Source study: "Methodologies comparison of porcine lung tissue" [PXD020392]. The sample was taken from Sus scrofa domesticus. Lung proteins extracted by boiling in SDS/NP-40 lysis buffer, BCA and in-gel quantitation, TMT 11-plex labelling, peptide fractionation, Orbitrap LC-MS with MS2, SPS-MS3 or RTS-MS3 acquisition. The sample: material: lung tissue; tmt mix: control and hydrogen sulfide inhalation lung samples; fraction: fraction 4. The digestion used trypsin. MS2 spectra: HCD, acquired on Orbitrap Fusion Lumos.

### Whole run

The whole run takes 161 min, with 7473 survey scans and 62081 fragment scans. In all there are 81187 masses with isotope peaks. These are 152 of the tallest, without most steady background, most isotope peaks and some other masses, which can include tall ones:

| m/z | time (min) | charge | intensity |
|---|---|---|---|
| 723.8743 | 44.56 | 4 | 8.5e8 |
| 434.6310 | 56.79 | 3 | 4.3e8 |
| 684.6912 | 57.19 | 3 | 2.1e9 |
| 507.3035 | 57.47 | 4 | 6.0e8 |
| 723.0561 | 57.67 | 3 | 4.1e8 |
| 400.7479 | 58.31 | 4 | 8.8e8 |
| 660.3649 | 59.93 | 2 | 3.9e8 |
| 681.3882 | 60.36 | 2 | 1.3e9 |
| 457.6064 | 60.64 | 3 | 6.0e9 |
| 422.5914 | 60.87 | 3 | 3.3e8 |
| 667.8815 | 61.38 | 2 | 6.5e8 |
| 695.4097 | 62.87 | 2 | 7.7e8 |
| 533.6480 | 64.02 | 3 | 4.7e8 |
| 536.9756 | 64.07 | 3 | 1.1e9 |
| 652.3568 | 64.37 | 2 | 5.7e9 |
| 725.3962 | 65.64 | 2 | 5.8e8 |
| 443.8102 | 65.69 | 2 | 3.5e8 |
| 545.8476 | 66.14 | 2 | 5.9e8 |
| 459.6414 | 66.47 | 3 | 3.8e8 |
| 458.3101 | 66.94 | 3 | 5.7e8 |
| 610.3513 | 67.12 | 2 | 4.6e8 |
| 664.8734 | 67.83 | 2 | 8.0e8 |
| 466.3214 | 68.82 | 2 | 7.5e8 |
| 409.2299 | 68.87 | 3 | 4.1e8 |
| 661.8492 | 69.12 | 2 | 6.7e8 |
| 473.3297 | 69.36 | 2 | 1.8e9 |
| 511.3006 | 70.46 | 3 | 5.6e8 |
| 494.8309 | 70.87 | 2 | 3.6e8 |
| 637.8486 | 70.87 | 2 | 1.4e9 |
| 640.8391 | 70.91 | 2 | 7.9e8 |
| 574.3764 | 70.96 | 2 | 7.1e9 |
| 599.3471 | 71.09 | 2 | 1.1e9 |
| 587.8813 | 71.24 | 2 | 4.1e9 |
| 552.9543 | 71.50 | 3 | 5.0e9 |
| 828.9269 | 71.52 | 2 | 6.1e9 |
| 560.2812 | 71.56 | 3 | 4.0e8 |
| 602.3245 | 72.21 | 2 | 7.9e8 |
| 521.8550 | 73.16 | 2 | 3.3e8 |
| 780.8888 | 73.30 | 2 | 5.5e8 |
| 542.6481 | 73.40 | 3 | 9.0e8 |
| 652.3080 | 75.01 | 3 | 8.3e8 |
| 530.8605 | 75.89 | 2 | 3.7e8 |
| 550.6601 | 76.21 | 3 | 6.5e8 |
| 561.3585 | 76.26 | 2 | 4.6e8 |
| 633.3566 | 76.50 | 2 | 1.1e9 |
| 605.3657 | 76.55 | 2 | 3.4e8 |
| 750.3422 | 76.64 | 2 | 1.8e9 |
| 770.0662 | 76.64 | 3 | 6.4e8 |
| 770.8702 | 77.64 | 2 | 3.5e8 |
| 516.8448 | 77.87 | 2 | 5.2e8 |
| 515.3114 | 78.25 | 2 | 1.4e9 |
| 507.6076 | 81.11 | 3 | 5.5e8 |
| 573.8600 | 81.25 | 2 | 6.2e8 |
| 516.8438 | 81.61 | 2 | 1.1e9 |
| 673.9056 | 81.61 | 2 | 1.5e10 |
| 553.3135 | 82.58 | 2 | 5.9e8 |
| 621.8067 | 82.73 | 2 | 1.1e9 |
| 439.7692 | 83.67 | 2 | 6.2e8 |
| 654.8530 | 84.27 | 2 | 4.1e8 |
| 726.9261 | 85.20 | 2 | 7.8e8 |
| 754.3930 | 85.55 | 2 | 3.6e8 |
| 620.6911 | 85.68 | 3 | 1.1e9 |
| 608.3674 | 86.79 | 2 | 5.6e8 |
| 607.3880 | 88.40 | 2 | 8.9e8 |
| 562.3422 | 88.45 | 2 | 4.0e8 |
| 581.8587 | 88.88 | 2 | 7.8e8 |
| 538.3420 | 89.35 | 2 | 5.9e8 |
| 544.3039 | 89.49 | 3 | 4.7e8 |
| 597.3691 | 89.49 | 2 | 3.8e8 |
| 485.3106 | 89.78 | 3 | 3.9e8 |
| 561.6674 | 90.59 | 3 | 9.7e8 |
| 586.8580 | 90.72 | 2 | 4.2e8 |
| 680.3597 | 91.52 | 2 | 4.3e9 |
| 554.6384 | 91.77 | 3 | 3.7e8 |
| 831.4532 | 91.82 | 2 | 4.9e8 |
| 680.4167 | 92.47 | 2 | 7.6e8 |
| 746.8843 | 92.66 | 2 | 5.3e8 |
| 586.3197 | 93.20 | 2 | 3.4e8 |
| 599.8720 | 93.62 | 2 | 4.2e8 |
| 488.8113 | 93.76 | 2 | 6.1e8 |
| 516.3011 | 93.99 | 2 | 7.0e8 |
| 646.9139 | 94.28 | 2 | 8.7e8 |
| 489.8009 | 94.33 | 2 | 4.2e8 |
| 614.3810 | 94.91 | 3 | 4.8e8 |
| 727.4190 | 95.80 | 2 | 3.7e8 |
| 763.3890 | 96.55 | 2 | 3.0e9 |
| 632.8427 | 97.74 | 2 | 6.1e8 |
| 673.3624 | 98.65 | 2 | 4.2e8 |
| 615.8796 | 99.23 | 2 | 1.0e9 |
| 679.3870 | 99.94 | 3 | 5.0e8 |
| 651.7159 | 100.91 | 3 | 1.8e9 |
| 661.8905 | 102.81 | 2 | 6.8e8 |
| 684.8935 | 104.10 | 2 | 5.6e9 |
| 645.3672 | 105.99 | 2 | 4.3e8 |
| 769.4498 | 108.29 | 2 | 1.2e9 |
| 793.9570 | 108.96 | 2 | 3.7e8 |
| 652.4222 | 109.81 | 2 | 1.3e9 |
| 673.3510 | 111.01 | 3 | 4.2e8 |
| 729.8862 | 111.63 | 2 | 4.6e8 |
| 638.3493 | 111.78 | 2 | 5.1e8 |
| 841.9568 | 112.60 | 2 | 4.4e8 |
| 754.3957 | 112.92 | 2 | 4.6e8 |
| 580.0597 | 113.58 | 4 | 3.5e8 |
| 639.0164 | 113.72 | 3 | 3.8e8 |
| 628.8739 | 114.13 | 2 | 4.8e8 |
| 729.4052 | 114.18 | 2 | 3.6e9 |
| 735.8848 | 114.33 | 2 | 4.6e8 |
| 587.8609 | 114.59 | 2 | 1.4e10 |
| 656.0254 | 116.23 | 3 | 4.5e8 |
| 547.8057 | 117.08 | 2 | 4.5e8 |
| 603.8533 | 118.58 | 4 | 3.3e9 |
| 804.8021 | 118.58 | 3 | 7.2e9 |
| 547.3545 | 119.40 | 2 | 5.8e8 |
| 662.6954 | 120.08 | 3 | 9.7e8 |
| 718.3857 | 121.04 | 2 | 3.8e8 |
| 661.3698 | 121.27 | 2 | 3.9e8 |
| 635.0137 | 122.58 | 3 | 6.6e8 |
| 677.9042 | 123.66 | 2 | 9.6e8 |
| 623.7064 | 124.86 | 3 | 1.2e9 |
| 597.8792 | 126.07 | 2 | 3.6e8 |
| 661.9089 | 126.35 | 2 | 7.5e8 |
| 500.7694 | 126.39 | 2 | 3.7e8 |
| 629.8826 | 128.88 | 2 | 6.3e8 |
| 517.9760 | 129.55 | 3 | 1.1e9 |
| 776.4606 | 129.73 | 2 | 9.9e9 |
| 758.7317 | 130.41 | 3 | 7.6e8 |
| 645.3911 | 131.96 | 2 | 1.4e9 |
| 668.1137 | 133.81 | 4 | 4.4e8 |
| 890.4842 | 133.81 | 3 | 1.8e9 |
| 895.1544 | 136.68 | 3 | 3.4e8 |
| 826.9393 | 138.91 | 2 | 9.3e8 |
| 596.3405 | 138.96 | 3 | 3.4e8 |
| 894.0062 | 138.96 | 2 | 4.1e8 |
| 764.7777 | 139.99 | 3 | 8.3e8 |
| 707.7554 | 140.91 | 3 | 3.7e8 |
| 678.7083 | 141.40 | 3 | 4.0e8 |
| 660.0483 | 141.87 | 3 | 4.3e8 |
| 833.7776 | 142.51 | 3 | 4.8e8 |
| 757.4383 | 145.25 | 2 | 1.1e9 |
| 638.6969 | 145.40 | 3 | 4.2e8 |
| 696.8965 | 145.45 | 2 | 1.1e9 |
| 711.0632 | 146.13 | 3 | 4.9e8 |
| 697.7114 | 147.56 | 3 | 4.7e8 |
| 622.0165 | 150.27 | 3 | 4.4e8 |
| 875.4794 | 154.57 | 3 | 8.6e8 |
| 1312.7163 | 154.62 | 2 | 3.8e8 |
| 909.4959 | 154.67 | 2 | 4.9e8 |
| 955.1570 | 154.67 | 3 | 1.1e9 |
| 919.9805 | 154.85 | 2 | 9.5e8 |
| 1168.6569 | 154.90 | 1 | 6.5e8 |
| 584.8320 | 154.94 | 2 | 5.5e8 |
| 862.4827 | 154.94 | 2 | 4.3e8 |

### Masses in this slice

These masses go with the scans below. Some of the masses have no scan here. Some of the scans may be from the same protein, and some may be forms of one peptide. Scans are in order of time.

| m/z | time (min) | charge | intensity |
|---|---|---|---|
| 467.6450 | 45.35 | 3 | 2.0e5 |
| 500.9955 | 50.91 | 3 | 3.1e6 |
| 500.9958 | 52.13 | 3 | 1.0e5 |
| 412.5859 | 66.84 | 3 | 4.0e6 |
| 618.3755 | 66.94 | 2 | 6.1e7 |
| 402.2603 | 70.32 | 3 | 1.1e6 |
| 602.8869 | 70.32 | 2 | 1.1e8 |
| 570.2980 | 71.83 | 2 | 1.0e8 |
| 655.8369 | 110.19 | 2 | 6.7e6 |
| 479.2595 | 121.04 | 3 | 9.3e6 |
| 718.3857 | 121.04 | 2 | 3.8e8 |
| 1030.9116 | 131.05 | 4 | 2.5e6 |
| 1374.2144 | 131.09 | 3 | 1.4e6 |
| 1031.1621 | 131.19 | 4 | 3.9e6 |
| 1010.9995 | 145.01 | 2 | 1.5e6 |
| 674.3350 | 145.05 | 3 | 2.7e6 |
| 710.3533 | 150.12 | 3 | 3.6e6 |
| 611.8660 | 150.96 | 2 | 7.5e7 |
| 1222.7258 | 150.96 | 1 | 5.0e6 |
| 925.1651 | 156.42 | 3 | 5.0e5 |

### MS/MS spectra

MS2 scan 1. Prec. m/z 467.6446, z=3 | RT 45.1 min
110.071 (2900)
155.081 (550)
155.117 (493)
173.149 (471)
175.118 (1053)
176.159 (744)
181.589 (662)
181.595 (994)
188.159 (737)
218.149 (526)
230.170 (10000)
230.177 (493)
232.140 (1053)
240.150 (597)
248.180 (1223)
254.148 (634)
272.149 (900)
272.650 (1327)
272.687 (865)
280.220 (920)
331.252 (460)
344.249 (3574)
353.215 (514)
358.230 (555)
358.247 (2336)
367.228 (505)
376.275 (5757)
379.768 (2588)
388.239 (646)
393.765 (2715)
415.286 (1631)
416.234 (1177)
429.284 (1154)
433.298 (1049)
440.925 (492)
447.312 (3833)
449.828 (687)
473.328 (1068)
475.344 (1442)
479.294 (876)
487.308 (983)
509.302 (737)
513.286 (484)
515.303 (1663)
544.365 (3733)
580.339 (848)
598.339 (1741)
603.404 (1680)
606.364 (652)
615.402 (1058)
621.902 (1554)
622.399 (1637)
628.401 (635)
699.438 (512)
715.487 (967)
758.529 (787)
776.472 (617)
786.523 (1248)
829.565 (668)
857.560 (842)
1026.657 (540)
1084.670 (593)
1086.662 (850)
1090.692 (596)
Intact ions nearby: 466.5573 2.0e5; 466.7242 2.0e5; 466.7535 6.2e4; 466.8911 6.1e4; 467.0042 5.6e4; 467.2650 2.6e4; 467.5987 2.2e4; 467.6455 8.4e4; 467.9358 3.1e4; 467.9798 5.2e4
Putative IDs:
#1 (+229.16)-K(+229.16)GAAAPAK(+229.16) | 0.99
Protein: Nucleolin (A0A480E602)
Assigned peaks: 230.170 is intact tag | 272.687 is y3++ | 358.247 is b3++ | 376.275 is y1+ | 393.765 is b4++ | 429.284 is b5++ | 447.312 is y2+ | 544.365 is y3+ | 615.402 is y4+ | 715.487 is b3+ | 758.529 is a4+ | 786.523 is b4+ | 829.565 is a5+ | 857.560 is b5+

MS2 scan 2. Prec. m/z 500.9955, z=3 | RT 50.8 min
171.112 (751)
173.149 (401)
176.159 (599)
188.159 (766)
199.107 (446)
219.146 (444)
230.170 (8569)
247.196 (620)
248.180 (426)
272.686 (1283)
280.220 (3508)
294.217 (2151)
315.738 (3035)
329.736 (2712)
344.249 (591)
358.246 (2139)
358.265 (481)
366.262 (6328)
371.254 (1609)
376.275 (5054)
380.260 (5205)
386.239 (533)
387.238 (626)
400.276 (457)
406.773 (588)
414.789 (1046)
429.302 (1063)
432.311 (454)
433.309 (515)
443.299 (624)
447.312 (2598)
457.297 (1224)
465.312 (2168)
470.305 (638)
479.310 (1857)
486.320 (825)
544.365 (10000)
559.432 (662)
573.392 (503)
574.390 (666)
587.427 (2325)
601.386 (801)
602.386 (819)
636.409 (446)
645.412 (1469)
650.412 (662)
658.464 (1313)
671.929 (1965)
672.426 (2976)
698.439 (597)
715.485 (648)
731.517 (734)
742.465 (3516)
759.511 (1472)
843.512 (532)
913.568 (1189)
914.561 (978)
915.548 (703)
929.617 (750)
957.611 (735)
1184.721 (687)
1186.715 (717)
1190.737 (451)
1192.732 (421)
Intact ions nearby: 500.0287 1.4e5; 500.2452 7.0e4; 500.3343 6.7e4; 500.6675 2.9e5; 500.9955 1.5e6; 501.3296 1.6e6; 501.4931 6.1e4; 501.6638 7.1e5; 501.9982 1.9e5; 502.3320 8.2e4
Putative IDs:
#1 (+229.16)-K(+229.16)ATPTPAK(+229.16) | 0.99
Protein: Nucleolin (A0A480E602)
Assigned peaks: 171.112 is internal TP-CO | 199.107 is internal TP | 230.170 is intact tag | 272.686 is y3++ | 294.217 is b1++ | 329.736 is b2++ | 358.265 is y1-H2O+ | 371.254 is b3-H2O++ | 376.275 is y1+ | 380.260 is b3++ | 429.302 is y2-H2O+ | 447.312 is y2+ | 470.305 is b5-H2O++ | 479.310 is b5++ | 544.365 is y3+ | 559.432 is a1+ | 587.427 is b1+ | 645.412 is y4+ | 658.464 is b2+ | 731.517 is a3+ | 742.465 is y5+ | 759.511 is b3+ | 843.512 is y6+ | 929.617 is a5+ | 957.611 is b5+

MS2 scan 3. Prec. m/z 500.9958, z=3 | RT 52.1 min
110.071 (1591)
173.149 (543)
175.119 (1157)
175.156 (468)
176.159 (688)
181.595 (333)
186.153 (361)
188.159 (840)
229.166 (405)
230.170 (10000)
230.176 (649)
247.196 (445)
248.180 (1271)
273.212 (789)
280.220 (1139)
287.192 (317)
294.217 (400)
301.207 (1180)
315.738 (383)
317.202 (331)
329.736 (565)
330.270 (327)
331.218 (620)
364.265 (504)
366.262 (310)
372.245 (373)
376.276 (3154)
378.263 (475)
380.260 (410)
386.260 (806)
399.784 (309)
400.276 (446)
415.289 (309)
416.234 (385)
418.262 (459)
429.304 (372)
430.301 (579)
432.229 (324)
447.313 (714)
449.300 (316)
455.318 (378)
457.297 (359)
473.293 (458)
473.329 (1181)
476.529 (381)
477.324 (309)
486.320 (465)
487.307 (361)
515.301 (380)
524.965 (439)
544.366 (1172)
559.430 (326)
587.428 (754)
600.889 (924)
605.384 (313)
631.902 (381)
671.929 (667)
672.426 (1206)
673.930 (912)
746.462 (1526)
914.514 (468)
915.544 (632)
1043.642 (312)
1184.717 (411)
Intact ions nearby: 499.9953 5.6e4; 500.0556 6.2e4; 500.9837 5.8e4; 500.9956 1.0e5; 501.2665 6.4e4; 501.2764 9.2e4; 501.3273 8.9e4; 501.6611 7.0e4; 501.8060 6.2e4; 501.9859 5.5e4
Same precursor as scan 2. Shared peaks include scan 2's b1+, b1++, b2++, b3++, y1+, y2+ and y3+.
Putative IDs:
#1 (+229.16)-K(+229.16)ATPTPAK(+229.16) | 0.98
Protein: Nucleolin (A0A480E602)
Assigned peaks: 230.170 is intact tag | 294.217 is b1++ | 329.736 is b2++ | 376.276 is y1+ | 380.260 is b3++ | 429.304 is y2-H2O+ | 447.313 is y2+ | 544.366 is y3+ | 559.430 is a1+ | 587.428 is b1+

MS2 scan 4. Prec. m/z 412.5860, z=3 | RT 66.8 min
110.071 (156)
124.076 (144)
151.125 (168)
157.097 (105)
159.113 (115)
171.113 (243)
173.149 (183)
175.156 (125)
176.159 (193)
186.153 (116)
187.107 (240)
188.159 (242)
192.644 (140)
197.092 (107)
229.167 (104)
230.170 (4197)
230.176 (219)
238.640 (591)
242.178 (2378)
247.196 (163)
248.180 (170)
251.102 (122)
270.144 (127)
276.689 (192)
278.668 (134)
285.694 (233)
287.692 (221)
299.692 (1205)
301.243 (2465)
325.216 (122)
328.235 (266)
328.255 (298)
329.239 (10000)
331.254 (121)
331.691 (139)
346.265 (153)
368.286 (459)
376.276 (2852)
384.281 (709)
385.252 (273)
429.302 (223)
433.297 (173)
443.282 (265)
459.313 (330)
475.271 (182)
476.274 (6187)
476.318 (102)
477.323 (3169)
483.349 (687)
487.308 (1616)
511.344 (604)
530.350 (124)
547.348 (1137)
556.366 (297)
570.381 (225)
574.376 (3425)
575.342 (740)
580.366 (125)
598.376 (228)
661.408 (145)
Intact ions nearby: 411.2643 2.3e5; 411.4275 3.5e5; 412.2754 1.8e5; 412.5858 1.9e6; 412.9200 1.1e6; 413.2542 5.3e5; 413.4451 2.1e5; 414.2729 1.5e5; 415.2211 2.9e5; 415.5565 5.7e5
Putative IDs:
#1 (+229.16)-VM(+15.99)VSPTK(+229.16) | 0.99
Protein: Nucleolin (A0A480E602)
Assigned peaks: 159.113 is internal VS-CO | 187.107 is internal VS | 230.170 is intact tag | 287.692 is y3++ | 301.243 is a1+ | 329.239 is b1+ | 376.276 is y1+ | 459.313 is y2-H2O+ | 476.274 is b2+ | 477.323 is y2+ | 511.344 is b3-CH4SO+ | 547.348 is a3+ | 556.366 is y3-H2O+ | 574.376 is y3+ | 575.342 is b3+ | 598.376 is b4-CH4SO+ | 661.408 is y4+

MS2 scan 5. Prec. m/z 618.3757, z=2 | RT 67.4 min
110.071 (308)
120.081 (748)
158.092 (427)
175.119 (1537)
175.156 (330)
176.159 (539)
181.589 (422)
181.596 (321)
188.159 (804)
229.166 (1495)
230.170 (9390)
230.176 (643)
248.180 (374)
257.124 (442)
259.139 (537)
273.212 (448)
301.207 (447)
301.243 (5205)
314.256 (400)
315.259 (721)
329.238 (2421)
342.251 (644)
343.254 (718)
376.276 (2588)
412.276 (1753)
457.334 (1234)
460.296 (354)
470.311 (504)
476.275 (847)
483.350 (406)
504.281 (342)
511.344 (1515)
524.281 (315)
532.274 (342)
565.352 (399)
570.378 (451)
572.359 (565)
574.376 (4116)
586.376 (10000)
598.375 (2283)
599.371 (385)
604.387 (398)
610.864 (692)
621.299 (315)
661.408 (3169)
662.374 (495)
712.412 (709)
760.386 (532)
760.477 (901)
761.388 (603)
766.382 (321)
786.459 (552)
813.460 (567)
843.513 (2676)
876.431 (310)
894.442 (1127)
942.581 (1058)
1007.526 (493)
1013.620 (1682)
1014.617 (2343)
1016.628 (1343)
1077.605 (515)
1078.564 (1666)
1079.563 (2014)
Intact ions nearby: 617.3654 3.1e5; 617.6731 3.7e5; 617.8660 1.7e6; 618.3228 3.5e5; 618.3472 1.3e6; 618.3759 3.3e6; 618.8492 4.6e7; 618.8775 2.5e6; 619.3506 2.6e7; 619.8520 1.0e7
Same neutral mass as scan 4, at another charge. Shared peaks include scan 4's b1+, b2+, y1+, y3+ and y4+.
Putative IDs:
#1 (+229.16)-VM(+15.99)VSPTK(+229.16) | 0.99
Protein: Nucleolin (A0A480E602)
Assigned peaks: 230.170 is intact tag | 301.243 is a1+ | 329.238 is b1+ | 376.276 is y1+ | 412.276 is b2-CH4SO+ | 460.296 is y2-NH3+ | 476.275 is b2+ | 511.344 is b3-CH4SO+ | 574.376 is y3+ | 586.376 is parent-CH4SO++ | 598.375 is b4-CH4SO+ | 661.408 is y4+ | 662.374 is b4+ | 760.477 is y5+ | 843.513 is y6-CH4SO+
Apparently also in the isolation window: (+229.16)-IQQNTFTR (2+), giving 175.119 is y1+ | 524.281 is y4+ | 599.371 is b3+ | 766.382 is y6+ | 894.442 is y7+

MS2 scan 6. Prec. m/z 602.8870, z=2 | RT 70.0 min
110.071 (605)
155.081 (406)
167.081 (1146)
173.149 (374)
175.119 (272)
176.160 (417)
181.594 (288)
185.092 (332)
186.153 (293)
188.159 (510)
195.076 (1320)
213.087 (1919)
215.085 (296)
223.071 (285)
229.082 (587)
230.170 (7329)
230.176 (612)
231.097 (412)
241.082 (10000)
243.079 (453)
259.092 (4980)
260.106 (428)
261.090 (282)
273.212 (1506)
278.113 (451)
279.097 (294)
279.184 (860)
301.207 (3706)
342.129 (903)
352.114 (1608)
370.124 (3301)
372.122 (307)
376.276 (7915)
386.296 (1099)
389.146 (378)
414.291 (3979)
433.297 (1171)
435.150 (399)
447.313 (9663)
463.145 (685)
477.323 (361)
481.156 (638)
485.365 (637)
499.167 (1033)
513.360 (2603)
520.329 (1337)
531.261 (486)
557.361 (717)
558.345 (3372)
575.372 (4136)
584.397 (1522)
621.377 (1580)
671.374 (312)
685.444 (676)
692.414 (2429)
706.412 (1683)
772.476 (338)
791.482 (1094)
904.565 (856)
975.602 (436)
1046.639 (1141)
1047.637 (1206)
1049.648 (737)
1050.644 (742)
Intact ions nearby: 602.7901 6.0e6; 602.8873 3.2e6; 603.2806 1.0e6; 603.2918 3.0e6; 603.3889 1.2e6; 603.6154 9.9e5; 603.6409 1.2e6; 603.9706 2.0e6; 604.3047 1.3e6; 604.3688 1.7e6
Putative IDs:
#1 (+229.16)-ALVATSGK(+229.16) | 0.99
Protein: Nucleolin (A0A480E602)
Assigned peaks: 230.170 is intact tag | 273.212 is a1+ | 301.207 is b1+ | 376.276 is y1+ | 386.296 is a2+ | 414.291 is b2+ | 433.297 is y2+ | 485.365 is a3+ | 513.360 is b3+ | 520.329 is y3+ | 584.397 is b4+ | 621.377 is y4+ | 685.444 is b5+ | 692.414 is y5+ | 772.476 is b6+ | 791.482 is y6+ | 904.565 is y7+

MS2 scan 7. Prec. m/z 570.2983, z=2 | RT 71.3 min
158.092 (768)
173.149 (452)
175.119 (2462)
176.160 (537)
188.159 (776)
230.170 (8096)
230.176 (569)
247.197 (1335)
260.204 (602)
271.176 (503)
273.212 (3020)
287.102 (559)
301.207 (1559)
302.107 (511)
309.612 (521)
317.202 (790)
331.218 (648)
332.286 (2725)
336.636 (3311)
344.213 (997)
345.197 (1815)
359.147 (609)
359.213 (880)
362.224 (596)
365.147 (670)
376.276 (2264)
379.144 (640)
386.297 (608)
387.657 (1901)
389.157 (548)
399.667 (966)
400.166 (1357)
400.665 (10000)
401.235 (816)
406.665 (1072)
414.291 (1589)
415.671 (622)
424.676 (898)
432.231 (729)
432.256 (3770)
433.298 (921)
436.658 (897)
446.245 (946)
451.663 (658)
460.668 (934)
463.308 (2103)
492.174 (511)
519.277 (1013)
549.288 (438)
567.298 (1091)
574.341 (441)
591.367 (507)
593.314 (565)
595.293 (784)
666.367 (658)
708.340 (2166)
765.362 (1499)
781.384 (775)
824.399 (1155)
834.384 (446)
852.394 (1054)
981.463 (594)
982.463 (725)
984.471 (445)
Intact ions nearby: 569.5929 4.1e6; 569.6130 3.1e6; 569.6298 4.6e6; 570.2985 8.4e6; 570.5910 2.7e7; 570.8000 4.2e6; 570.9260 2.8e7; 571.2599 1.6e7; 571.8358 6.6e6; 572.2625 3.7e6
Putative IDs:
#1 (+229.16)-ESFDGSIR | 0.99
Protein: Nucleolin (A0A480E602)
Assigned peaks: 158.092 is y1-NH3+ | 175.119 is y1+ | 230.170 is intact tag | 271.176 is y2-NH3+ | 331.218 is a1+ | 359.213 is b1+ | 432.256 is y4+ | 446.245 is b2+ | 593.314 is b3+ | 708.340 is b4+ | 765.362 is b5+ | 781.384 is y7+ | 824.399 is a6+ | 834.384 is b6-H2O+ | 852.394 is b6+

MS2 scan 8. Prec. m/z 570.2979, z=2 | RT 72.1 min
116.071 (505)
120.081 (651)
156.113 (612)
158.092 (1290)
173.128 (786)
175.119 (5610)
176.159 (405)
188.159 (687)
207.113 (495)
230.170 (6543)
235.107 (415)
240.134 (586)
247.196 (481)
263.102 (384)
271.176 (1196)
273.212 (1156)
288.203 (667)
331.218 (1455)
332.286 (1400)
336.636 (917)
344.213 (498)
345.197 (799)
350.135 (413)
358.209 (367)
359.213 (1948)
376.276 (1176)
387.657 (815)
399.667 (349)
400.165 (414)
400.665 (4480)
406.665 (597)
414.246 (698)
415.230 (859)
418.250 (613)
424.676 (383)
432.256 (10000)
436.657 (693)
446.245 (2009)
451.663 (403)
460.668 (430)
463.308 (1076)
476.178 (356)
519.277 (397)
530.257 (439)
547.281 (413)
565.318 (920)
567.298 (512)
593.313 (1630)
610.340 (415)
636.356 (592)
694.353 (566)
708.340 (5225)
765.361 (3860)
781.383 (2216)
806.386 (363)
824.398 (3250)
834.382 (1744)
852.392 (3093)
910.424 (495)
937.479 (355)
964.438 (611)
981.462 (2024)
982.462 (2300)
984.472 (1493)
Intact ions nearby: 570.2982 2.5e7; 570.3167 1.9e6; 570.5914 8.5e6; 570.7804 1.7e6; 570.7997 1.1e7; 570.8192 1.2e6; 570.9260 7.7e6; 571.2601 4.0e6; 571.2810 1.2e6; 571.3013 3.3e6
The same precursor as scan 7. The peaks in common include that scan's b2+, b3+, b4+, b5+, b6+, y1+, y4+ and y7+.
Putative IDs:
#1 (+229.16)-ESFDGSIR | 0.99
Protein: Nucleolin (A0A480E602)
Assigned peaks: 120.081 is Imm-F | 158.092 is y1-NH3+ | 175.119 is y1+ | 207.113 is internal SF-CO | 230.170 is intact tag | 235.107 is internal SF | 263.102 is internal FD | 271.176 is y2-NH3+ | 288.203 is y2+ | 331.218 is a1+ | 350.135 is internal SFD | 358.209 is y3-NH3+ | 359.213 is b1+ | 414.246 is y4-H2O+ | 415.230 is y4-NH3+ | 418.250 is a2+ | 432.256 is y4+ | 446.245 is b2+ | 530.257 is y5-NH3+ | 547.281 is y5+ | 565.318 is a3+ | 593.313 is b3+ | 694.353 is y6+ | 708.340 is b4+ | 765.361 is b5+ | 781.383 is y7+ | 824.398 is a6+ | 834.382 is b6-H2O+ | 852.392 is b6+

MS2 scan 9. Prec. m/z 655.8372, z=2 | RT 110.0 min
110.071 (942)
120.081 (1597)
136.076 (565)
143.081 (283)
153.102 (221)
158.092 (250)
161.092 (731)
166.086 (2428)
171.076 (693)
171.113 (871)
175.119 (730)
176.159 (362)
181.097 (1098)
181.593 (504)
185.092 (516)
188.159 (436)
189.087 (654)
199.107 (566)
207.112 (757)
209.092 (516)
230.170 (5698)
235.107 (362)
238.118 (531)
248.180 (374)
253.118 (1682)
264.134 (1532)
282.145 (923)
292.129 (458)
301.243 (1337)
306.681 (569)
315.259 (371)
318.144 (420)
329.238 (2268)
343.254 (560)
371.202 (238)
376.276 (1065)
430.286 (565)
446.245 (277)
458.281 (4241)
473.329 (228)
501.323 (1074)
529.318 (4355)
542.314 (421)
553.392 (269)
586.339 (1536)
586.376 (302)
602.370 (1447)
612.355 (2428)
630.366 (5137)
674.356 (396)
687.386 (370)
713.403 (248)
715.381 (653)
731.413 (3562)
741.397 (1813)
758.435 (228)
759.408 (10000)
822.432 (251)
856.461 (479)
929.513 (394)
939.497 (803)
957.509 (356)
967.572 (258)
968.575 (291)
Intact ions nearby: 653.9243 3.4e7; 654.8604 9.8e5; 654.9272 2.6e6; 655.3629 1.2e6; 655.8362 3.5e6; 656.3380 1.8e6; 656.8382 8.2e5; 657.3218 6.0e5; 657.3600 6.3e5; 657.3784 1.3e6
Putative IDs:
#1 (+229.16)-VEATEPTTSF | 0.99
Protein: Nucleolin (A0A480E602)
Assigned peaks: 120.081 is Imm-F | 161.092 is internal TS-CO | 166.086 is y1+ | 171.076 is internal TS-H2O | 171.113 is internal PT-CO | 181.097 is internal PT-H2O | 189.087 is internal TS | 199.107 is internal PT | 230.170 is intact tag | 235.107 is y2-H2O+ | 253.118 is y2+ | 301.243 is a1+ | 329.238 is b1+ | 430.286 is a2+ | 458.281 is b2+ | 501.323 is a3+ | 529.318 is b3+ | 602.370 is a4+ | 612.355 is b4-H2O+ | 630.366 is b4+ | 731.413 is a5+ | 741.397 is b5-H2O+ | 759.408 is b5+ | 856.461 is b6+ | 929.513 is a7+ | 939.497 is b7-H2O+ | 957.509 is b7+

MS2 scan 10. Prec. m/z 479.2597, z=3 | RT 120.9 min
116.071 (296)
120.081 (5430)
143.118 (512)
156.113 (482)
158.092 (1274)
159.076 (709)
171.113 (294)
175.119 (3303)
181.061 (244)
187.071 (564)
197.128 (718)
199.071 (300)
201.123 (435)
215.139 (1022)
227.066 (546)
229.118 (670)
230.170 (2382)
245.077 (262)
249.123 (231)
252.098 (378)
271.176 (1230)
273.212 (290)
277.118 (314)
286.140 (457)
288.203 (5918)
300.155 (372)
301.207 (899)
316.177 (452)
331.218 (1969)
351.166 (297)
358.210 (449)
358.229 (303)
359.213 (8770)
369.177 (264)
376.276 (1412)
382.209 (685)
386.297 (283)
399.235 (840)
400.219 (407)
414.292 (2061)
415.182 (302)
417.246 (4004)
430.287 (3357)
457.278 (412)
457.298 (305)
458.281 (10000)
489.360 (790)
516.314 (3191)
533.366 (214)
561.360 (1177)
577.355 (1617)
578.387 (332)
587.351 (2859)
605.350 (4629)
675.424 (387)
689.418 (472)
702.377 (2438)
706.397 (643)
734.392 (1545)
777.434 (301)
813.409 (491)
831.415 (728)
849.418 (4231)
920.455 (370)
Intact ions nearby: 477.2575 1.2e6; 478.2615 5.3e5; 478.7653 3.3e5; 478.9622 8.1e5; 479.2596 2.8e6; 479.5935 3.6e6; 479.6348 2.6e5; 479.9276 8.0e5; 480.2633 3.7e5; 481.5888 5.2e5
Putative IDs:
#1 (+229.16)-EVFEDAVEIR | 0.99
Protein: Nucleolin (A0A480E602)
Assigned peaks: 120.081 is Imm-F | 143.118 is internal AV-CO | 158.092 is y1-NH3+ | 159.076 is internal DA-CO | 171.113 is internal AV | 175.119 is y1+ | 187.071 is internal DA | 201.123 is internal VE-CO | 227.066 is internal ED-H2O | 229.118 is internal VE | 230.170 is intact tag | 245.077 is internal ED | 249.123 is internal FE-CO | 271.176 is y2-NH3+ | 277.118 is internal FE | 286.140 is internal DAV | 288.203 is y2+ | 300.155 is internal AVE | 331.218 is a1+ | 359.213 is b1+ | 399.235 is y3-H2O+ | 400.219 is y3-NH3+ | 415.182 is internal EDAV | 417.246 is y3+ | 430.287 is a2+ | 458.281 is b2+ | 516.314 is y4+ | 577.355 is a3+ | 587.351 is y5+ | 605.350 is b3+ | 702.377 is y6+ | 706.397 is a4+ | 734.392 is b4+ | 813.409 is y7-H2O+ | 831.415 is y7+ | 849.418 is b5+ | 920.455 is b6+

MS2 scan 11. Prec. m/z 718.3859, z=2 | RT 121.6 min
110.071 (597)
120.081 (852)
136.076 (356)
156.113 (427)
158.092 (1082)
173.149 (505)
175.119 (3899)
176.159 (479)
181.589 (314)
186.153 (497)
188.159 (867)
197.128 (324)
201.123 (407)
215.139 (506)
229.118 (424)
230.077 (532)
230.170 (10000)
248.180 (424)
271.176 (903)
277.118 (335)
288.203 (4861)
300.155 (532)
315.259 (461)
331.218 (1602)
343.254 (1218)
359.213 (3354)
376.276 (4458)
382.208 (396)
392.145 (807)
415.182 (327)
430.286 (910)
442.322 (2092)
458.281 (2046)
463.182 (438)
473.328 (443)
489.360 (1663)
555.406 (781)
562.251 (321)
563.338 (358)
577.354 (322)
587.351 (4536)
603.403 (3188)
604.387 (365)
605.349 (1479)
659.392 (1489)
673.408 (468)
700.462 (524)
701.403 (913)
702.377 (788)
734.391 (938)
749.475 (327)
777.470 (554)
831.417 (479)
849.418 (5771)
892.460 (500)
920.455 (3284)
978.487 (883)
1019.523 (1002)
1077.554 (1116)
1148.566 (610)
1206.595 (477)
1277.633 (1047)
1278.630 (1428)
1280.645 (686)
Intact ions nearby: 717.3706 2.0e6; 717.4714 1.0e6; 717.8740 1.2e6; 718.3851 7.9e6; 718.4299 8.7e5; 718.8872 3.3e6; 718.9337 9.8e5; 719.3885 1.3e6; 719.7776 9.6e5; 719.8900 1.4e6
The same neutral mass as scan 10, in a different charge state. The peaks in common include that scan's b4+, b5+, b6+, y1+, y2+, y5+, y6+ and y7+.
Putative IDs:
#1 (+229.16)-EVFEDAVEIR | 0.99
Protein: Nucleolin (A0A480E602)
Assigned peaks: 120.081 is Imm-F | 158.092 is y1-NH3+ | 175.119 is y1+ | 201.123 is internal VE-CO | 229.118 is internal VE | 230.170 is intact tag | 271.176 is y2-NH3+ | 277.118 is internal FE | 288.203 is y2+ | 300.155 is internal AVE | 331.218 is a1+ | 359.213 is b1+ | 392.145 is internal FED | 415.182 is internal EDAV | 430.286 is a2+ | 458.281 is b2+ | 463.182 is internal FEDA | 577.354 is a3+ | 587.351 is y5+ | 605.349 is b3+ | 702.377 is y6+ | 734.391 is b4+ | 831.417 is y7+ | 849.418 is b5+ | 892.460 is a6+ | 920.455 is b6+ | 978.487 is y8+ | 1019.523 is b7+ | 1077.554 is y9+ | 1148.566 is b8+

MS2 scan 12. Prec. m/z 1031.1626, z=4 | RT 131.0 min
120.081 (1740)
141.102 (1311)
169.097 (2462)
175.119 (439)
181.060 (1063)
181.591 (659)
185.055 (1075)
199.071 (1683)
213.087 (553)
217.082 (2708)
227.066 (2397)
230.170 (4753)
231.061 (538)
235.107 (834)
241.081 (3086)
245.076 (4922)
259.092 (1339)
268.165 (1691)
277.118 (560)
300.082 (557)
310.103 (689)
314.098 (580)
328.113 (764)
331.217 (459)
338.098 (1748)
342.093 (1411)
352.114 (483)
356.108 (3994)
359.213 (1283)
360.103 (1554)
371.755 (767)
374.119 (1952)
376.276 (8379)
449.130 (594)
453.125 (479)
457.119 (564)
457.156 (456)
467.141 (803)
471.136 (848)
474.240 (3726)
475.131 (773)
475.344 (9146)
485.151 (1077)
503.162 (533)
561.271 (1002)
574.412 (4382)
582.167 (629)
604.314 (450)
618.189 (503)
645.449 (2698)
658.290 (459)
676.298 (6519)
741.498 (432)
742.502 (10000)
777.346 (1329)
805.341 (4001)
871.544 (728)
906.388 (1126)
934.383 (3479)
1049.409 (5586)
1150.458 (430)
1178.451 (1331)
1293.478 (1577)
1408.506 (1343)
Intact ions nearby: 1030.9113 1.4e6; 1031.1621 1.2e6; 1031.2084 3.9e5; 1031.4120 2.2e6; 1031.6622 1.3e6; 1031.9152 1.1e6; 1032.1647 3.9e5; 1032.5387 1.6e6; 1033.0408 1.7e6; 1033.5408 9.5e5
Putative IDs:
#1 (+229.16)-EDSDEEDEDDSEEDEEDEEEDEDDFEPAVVK(+229.16) via the M+1 peak | 0.99
Protein: Nucleolin (A0A480E602)
Assigned peaks: 120.081 is Imm-F | 141.102 is internal PA-CO | 169.097 is internal PA | 199.071 is internal SE-H2O | 217.082 is internal SE | 227.066 is internal DE-H2O | 230.170 is intact tag | 231.061 is internal DD | 241.081 is internal EE-H2O | 245.076 is internal DE | 259.092 is internal EE | 268.165 is internal PAV | 277.118 is internal FE | 331.217 is a1+ | 342.093 is internal DED-H2O | 356.108 is internal DEE-H2O | 359.213 is b1+ | 360.103 is internal DED | 371.755 is y5++ | 374.119 is internal DEE | 376.276 is y1+ | 474.240 is b2+ | 475.131 is internal DEDD | 475.344 is y2+ | 503.162 is internal EEDE | 561.271 is b3+ | 574.412 is y3+ | 645.449 is y4+ | 658.290 is b4-H2O+ | 676.298 is b4+ | 742.502 is y5+ | 777.346 is a5+ | 805.341 is b5+ | 871.544 is y6+ | 906.388 is a6+ | 934.383 is b6+ | 1049.409 is b7+ | 1150.458 is a8+ | 1178.451 is b8+ | 1293.478 is b9+ | 1408.506 is b10+

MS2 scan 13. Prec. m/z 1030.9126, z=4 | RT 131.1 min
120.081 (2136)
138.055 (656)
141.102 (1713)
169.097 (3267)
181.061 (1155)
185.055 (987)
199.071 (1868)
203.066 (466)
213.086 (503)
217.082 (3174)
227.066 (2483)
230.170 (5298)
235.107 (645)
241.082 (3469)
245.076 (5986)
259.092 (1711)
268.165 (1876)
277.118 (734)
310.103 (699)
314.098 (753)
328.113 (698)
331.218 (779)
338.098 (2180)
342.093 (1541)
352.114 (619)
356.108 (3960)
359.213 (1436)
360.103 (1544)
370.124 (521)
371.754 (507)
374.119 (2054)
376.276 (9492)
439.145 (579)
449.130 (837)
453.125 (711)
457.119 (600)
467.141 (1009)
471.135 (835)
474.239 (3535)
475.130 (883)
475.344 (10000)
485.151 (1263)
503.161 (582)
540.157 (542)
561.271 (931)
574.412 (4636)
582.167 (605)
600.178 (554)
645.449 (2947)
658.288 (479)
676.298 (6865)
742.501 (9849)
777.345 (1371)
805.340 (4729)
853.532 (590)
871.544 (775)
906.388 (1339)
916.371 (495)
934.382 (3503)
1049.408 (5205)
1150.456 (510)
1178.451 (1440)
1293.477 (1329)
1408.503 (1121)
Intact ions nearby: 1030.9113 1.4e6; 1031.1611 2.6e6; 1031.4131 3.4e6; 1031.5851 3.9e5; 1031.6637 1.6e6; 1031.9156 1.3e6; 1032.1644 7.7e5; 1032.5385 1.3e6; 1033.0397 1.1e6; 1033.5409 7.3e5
Putative IDs:
#1 (+229.16)-EDSDEEDEDDSEEDEEDEEEDEDDFEPAVVK(+229.16) | 0.99
Protein: Nucleolin (A0A480E602)
Assigned peaks: 120.081 is Imm-F | 141.102 is internal PA-CO | 169.097 is internal PA | 185.055 is internal DS-H2O | 199.071 is internal SE-H2O | 203.066 is internal DS | 217.082 is internal SE | 227.066 is internal DE-H2O | 230.170 is intact tag | 241.082 is internal EE-H2O | 245.076 is internal DE | 259.092 is internal EE | 268.165 is internal PAV | 277.118 is internal FE | 331.218 is a1+ | 342.093 is internal DED-H2O | 356.108 is internal DEE-H2O | 359.213 is b1+ | 360.103 is internal DED | 371.754 is y5++ | 374.119 is internal DEE | 376.276 is y1+ | 474.239 is b2+ | 475.130 is internal DEDD | 475.344 is y2+ | 503.161 is internal EEDE | 561.271 is b3+ | 574.412 is y3+ | 645.449 is y4+ | 658.288 is b4-H2O+ | 676.298 is b4+ | 742.501 is y5+ | 777.345 is a5+ | 805.340 is b5+ | 853.532 is y6-H2O+ | 871.544 is y6+ | 906.388 is a6+ | 916.371 is b6-H2O+ | 934.382 is b6+ | 1049.408 is b7+ | 1150.456 is a8+ | 1178.451 is b8+ | 1293.477 is b9+ | 1408.503 is b10+

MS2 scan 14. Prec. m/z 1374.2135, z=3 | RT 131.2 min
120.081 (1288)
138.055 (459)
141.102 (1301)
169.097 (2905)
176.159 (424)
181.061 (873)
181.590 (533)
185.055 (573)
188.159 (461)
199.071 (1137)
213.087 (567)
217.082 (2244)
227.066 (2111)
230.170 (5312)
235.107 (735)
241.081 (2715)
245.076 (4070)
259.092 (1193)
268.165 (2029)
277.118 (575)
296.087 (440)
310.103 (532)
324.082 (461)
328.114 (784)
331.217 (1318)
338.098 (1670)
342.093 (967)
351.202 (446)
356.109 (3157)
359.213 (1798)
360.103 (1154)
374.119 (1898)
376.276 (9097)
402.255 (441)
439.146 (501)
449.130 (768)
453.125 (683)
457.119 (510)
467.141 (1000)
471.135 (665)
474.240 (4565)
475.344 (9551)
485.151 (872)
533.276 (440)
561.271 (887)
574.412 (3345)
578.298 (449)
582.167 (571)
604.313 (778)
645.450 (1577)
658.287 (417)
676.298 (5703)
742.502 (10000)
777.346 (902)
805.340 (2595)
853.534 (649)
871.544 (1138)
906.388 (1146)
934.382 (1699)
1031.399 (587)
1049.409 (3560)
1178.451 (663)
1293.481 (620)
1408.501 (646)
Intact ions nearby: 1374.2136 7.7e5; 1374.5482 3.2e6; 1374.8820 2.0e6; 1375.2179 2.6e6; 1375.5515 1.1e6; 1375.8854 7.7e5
Same neutral mass as scan 13, in a different charge state and at about the same time. Shared peaks include scan 13's b9+, b10+, y1+, y2+, y3+, y4+, y5+ and y6+.
Putative IDs:
#1 (+229.16)-EDSDEEDEDDSEEDEEDEEEDEDDFEPAVVK(+229.16) | 0.99
Protein: Nucleolin (A0A480E602)
Assigned peaks: 120.081 is Imm-F | 141.102 is internal PA-CO | 169.097 is internal PA | 199.071 is internal SE-H2O | 217.082 is internal SE | 227.066 is internal DE-H2O | 230.170 is intact tag | 241.081 is internal EE-H2O | 245.076 is internal DE | 259.092 is internal EE | 268.165 is internal PAV | 277.118 is internal FE | 331.217 is a1+ | 342.093 is internal DED-H2O | 356.109 is internal DEE-H2O | 359.213 is b1+ | 360.103 is internal DED | 374.119 is internal DEE | 376.276 is y1+ | 474.240 is b2+ | 475.344 is y2+ | 533.276 is a3+ | 561.271 is b3+ | 574.412 is y3+ | 645.450 is y4+ | 658.287 is b4-H2O+ | 676.298 is b4+ | 742.502 is y5+ | 777.346 is a5+ | 805.340 is b5+ | 853.534 is y6-H2O+ | 871.544 is y6+ | 906.388 is a6+ | 934.382 is b6+ | 1031.399 is b7-H2O+ | 1049.409 is b7+ | 1178.451 is b8+ | 1293.481 is b9+ | 1408.501 is b10+

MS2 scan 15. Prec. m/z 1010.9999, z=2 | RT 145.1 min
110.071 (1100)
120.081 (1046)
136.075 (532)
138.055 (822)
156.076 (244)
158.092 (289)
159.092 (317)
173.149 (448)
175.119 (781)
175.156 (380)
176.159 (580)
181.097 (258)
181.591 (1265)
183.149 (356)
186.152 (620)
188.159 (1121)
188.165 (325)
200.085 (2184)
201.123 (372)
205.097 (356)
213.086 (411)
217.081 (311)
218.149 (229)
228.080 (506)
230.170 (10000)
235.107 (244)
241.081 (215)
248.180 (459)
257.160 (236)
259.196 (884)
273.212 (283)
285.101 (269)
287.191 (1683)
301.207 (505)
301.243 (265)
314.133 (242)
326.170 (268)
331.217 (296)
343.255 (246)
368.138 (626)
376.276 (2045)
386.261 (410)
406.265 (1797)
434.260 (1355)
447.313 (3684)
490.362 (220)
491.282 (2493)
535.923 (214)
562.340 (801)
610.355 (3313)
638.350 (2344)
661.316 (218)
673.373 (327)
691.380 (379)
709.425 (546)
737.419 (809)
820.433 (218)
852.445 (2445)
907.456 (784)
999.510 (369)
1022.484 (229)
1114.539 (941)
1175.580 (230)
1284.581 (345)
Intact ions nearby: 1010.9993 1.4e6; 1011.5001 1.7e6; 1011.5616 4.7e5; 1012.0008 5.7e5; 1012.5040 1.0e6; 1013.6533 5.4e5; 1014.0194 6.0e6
Putative IDs:
#1 (+229.16)-GFGFVDFN(+0.98)SEEDAK(+229.16) | 0.99
Protein: Nucleolin (A0A480E602)
Assigned peaks: 120.081 is Imm-F | 205.097 is internal FG | 217.081 is internal SE | 230.170 is intact tag | 259.196 is a1+ | 287.191 is b1+ | 376.276 is y1+ | 406.265 is a2+ | 434.260 is b2+ | 447.313 is y2+ | 491.282 is b3+ | 562.340 is y3+ | 610.355 is a4+ | 638.350 is b4+ | 673.373 is y4-H2O+ | 691.380 is y4+ | 709.425 is a5+ | 737.419 is b5+ | 852.445 is b6+ | 907.456 is y6+ | 999.510 is b7+ | 1022.484 is y7+ | 1114.539 is b8+ | 1284.581 is y9+

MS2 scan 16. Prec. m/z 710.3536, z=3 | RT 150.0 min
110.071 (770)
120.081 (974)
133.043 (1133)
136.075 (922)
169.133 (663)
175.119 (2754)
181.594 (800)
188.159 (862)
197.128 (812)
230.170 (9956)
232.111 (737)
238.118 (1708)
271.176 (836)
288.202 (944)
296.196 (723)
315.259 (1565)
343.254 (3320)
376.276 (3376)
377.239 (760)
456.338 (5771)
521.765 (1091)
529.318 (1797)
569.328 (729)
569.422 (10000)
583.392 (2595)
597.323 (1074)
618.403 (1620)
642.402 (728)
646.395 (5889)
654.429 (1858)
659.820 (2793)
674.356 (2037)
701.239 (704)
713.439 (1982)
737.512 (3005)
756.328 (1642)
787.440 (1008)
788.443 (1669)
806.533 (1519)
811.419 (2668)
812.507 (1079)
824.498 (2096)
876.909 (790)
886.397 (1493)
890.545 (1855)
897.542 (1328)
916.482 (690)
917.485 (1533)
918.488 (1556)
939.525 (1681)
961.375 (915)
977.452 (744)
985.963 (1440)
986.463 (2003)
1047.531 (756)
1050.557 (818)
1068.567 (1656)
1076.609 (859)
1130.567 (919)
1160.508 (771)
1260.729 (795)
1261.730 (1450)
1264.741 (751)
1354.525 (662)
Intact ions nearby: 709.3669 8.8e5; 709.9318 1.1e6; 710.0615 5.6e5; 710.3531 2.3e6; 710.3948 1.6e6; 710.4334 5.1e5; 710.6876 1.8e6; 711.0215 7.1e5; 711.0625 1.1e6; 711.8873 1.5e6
Putative IDs:
#1 (+229.16)-FGYVDFESAEDLEK(+229.16) with a sodium ion in place of a proton (+21.982 Da) (unlocalised) | 0.40
#2 none of these | 0.60
Protein: Nucleolin (A0A480E602), if the peptide is right
Assigned peaks: 120.081 is Imm-F | 136.075 is Imm-Y | 230.170 is intact tag | 376.276 is y1+ | 377.239 is b1+ | 521.765 is y7++ | 569.328 is a3+ | 597.323 is b3+ | 618.403 is y3+ | 659.820 is y9++ | 811.419 is b5+ | 876.909 is y13++

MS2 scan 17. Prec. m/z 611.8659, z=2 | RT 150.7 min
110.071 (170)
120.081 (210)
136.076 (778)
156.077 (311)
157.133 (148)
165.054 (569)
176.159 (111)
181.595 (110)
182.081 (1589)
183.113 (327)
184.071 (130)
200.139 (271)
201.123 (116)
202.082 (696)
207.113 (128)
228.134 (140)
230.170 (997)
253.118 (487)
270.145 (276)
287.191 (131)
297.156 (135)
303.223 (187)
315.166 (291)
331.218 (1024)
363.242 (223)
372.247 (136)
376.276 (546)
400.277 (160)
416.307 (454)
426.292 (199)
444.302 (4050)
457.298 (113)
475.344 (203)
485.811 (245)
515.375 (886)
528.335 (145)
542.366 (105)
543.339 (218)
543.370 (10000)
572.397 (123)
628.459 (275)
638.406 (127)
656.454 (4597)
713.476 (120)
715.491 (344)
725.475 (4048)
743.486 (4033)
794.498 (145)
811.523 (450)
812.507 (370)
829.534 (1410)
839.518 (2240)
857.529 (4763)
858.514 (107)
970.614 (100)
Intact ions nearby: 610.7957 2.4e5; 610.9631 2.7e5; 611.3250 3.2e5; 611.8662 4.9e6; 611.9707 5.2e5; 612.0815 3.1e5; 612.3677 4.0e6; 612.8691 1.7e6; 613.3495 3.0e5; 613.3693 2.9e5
Putative IDs:
#1 (+229.16)-TLVLSNLAY | 0.99
Protein: Nucleolin (A0A480E602)
Assigned peaks: 136.076 is Imm-Y | 182.081 is y1+ | 183.113 is internal LS-H2O | 184.071 is internal SN-H2O | 200.139 is internal NL-CO | 201.123 is internal LS | 202.082 is internal SN | 228.134 is internal NL | 230.170 is intact tag | 253.118 is y2+ | 297.156 is internal LSN-H2O | 303.223 is a1+ | 315.166 is internal LSN | 331.218 is b1+ | 416.307 is a2+ | 426.292 is b2-H2O+ | 444.302 is b2+ | 515.375 is a3+ | 543.370 is b3+ | 628.459 is a4+ | 656.454 is b4+ | 715.491 is a5+ | 725.475 is b5-H2O+ | 743.486 is b5+ | 829.534 is a6+ | 839.518 is b6-H2O+ | 857.529 is b6+ | 970.614 is b7+

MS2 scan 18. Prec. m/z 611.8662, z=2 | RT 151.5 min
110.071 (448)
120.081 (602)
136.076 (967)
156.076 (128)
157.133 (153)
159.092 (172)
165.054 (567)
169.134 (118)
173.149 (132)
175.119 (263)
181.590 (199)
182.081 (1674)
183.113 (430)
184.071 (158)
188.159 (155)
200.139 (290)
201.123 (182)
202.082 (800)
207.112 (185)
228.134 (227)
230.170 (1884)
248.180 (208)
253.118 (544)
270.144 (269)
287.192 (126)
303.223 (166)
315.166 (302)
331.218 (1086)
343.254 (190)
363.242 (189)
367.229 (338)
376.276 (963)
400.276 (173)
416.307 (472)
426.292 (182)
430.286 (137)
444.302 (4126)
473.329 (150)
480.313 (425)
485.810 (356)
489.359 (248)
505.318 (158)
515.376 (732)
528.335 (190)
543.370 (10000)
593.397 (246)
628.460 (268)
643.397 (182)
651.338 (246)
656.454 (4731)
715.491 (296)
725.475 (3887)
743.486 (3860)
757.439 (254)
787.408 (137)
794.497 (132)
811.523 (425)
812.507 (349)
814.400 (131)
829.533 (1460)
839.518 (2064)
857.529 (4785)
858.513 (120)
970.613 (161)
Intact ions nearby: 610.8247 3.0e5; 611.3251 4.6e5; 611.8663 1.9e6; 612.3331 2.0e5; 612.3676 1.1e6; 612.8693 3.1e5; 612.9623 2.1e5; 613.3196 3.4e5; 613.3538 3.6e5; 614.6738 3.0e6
Same precursor as scan 17. Shared peaks include that scan's b2+, b3+, b4+, b5+, b6+, b7+, y1+ and y2+.
Putative IDs:
#1 (+229.16)-TLVLSNLAY | 0.99
Protein: Nucleolin (A0A480E602)
Assigned peaks: 136.076 is Imm-Y | 182.081 is y1+ | 183.113 is internal LS-H2O | 184.071 is internal SN-H2O | 200.139 is internal NL-CO | 201.123 is internal LS | 202.082 is internal SN | 228.134 is internal NL | 230.170 is intact tag | 253.118 is y2+ | 303.223 is a1+ | 315.166 is internal LSN | 331.218 is b1+ | 416.307 is a2+ | 426.292 is b2-H2O+ | 444.302 is b2+ | 515.376 is a3+ | 543.370 is b3+ | 628.460 is a4+ | 656.454 is b4+ | 715.491 is a5+ | 725.475 is b5-H2O+ | 743.486 is b5+ | 829.533 is a6+ | 839.518 is b6-H2O+ | 857.529 is b6+ | 970.613 is b7+

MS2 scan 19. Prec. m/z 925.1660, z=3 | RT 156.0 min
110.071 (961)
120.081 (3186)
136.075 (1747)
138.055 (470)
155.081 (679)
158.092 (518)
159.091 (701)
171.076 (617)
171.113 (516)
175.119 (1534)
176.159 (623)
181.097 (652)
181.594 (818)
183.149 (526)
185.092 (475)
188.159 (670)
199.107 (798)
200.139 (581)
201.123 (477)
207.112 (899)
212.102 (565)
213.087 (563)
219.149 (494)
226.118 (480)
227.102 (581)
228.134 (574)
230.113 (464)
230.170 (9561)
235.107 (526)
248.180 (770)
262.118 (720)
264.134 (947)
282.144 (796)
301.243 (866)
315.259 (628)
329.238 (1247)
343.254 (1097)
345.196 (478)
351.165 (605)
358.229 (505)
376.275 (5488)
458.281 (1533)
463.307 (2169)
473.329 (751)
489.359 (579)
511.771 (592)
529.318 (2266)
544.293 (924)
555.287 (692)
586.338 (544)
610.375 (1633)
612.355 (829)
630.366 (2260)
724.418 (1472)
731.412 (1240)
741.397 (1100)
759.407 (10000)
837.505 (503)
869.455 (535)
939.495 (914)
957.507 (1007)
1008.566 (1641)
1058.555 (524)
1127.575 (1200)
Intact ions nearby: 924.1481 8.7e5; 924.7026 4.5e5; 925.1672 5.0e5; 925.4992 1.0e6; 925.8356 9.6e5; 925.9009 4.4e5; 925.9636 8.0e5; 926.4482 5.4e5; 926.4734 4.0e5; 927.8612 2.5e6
Against scan 9, the neutral mass is about 1462.82 Da heavier. Recurring here: scan 9's b1+, b2+, b3+, b4+, b5+ and b7+.
Putative IDs:
#1 (+229.16)-VEATEPTTSFNLFVGNLNFSK(+229.16) | 0.99
Protein: Nucleolin (A0A480E602)
Assigned peaks: 120.081 is Imm-F | 171.113 is internal PT-CO | 181.097 is internal PT-H2O | 199.107 is internal PT | 200.139 is internal NL-CO | 207.112 is internal SF-CO | 227.102 is internal EP | 228.134 is internal NL | 230.170 is intact tag | 235.107 is internal SF | 262.118 is internal FN | 301.243 is a1+ | 329.238 is b1+ | 376.275 is y1+ | 458.281 is b2+ | 463.307 is y2+ | 529.318 is b3+ | 610.375 is y3+ | 612.355 is b4-H2O+ | 630.366 is b4+ | 724.418 is y4+ | 731.412 is a5+ | 741.397 is b5-H2O+ | 759.407 is b5+ | 837.505 is y5+ | 939.495 is b7-H2O+ | 957.507 is b7+ | 1008.566 is y7+ | 1058.555 is b8+ | 1127.575 is b9-H2O+

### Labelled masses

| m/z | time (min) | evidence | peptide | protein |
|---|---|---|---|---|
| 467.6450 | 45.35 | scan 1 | (+229.16)-K(+229.16)GAAAPAK(+229.16) | Nucleolin (A0A480E602) |
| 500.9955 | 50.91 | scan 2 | (+229.16)-K(+229.16)ATPTPAK(+229.16) | Nucleolin (A0A480E602) |
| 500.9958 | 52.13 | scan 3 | (+229.16)-K(+229.16)ATPTPAK(+229.16) | Nucleolin (A0A480E602) |
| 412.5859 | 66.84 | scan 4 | (+229.16)-VM(+15.99)VSPTK(+229.16) | Nucleolin (A0A480E602) |
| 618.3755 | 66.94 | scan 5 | (+229.16)-VM(+15.99)VSPTK(+229.16) | Nucleolin (A0A480E602) |
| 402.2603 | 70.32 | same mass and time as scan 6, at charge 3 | (+229.16)-ALVATSGK(+229.16) | Nucleolin (A0A480E602) |
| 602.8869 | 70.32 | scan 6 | (+229.16)-ALVATSGK(+229.16) | Nucleolin (A0A480E602) |
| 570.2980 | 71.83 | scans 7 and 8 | (+229.16)-ESFDGSIR | Nucleolin (A0A480E602) |
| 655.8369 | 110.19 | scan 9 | (+229.16)-VEATEPTTSF | Nucleolin (A0A480E602) |
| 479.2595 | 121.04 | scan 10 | (+229.16)-EVFEDAVEIR | Nucleolin (A0A480E602) |
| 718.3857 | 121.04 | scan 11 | (+229.16)-EVFEDAVEIR | Nucleolin (A0A480E602) |
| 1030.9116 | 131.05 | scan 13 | (+229.16)-EDSDEEDEDDSEEDEEDEEEDEDDFEPAVVK(+229.16) | Nucleolin (A0A480E602) |
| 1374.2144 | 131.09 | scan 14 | (+229.16)-EDSDEEDEDDSEEDEEDEEEDEDDFEPAVVK(+229.16) | Nucleolin (A0A480E602) |
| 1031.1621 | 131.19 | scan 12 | (+229.16)-EDSDEEDEDDSEEDEEDEEEDEDDFEPAVVK(+229.16) via the M+1 peak | Nucleolin (A0A480E602) |
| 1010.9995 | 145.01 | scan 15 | (+229.16)-GFGFVDFN(+0.98)SEEDAK(+229.16) | Nucleolin (A0A480E602) |
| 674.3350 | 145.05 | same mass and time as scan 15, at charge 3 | (+229.16)-GFGFVDFN(+0.98)SEEDAK(+229.16) | Nucleolin (A0A480E602) |
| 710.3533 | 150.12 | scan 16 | (+229.16)-FGYVDFESAEDLEK(+229.16) with a sodium ion in place of a proton (+21.982 Da) (unlocalised) (only a guess) | Nucleolin (A0A480E602), if the peptide is right |
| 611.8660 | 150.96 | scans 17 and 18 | (+229.16)-TLVLSNLAY | Nucleolin (A0A480E602) |
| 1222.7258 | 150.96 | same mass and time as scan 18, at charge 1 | (+229.16)-TLVLSNLAY | Nucleolin (A0A480E602) |
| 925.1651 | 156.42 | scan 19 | (+229.16)-VEATEPTTSFNLFVGNLNFSK(+229.16) | Nucleolin (A0A480E602) |

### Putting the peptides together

- Scans 1, 2, 3, 4, 5, 6, 7, 8, 9, 10, 11, 12, 13, 14, 15, 17, 18 and 19: 11 peptides of Nucleolin (A0A480E602). These scans cover residues 55-62, 64-70, 117-132, 143-173, 311-331, 424-433, 500-508, 603-610 and 624-637 of its 794 residues. Scan 16 may belong here too.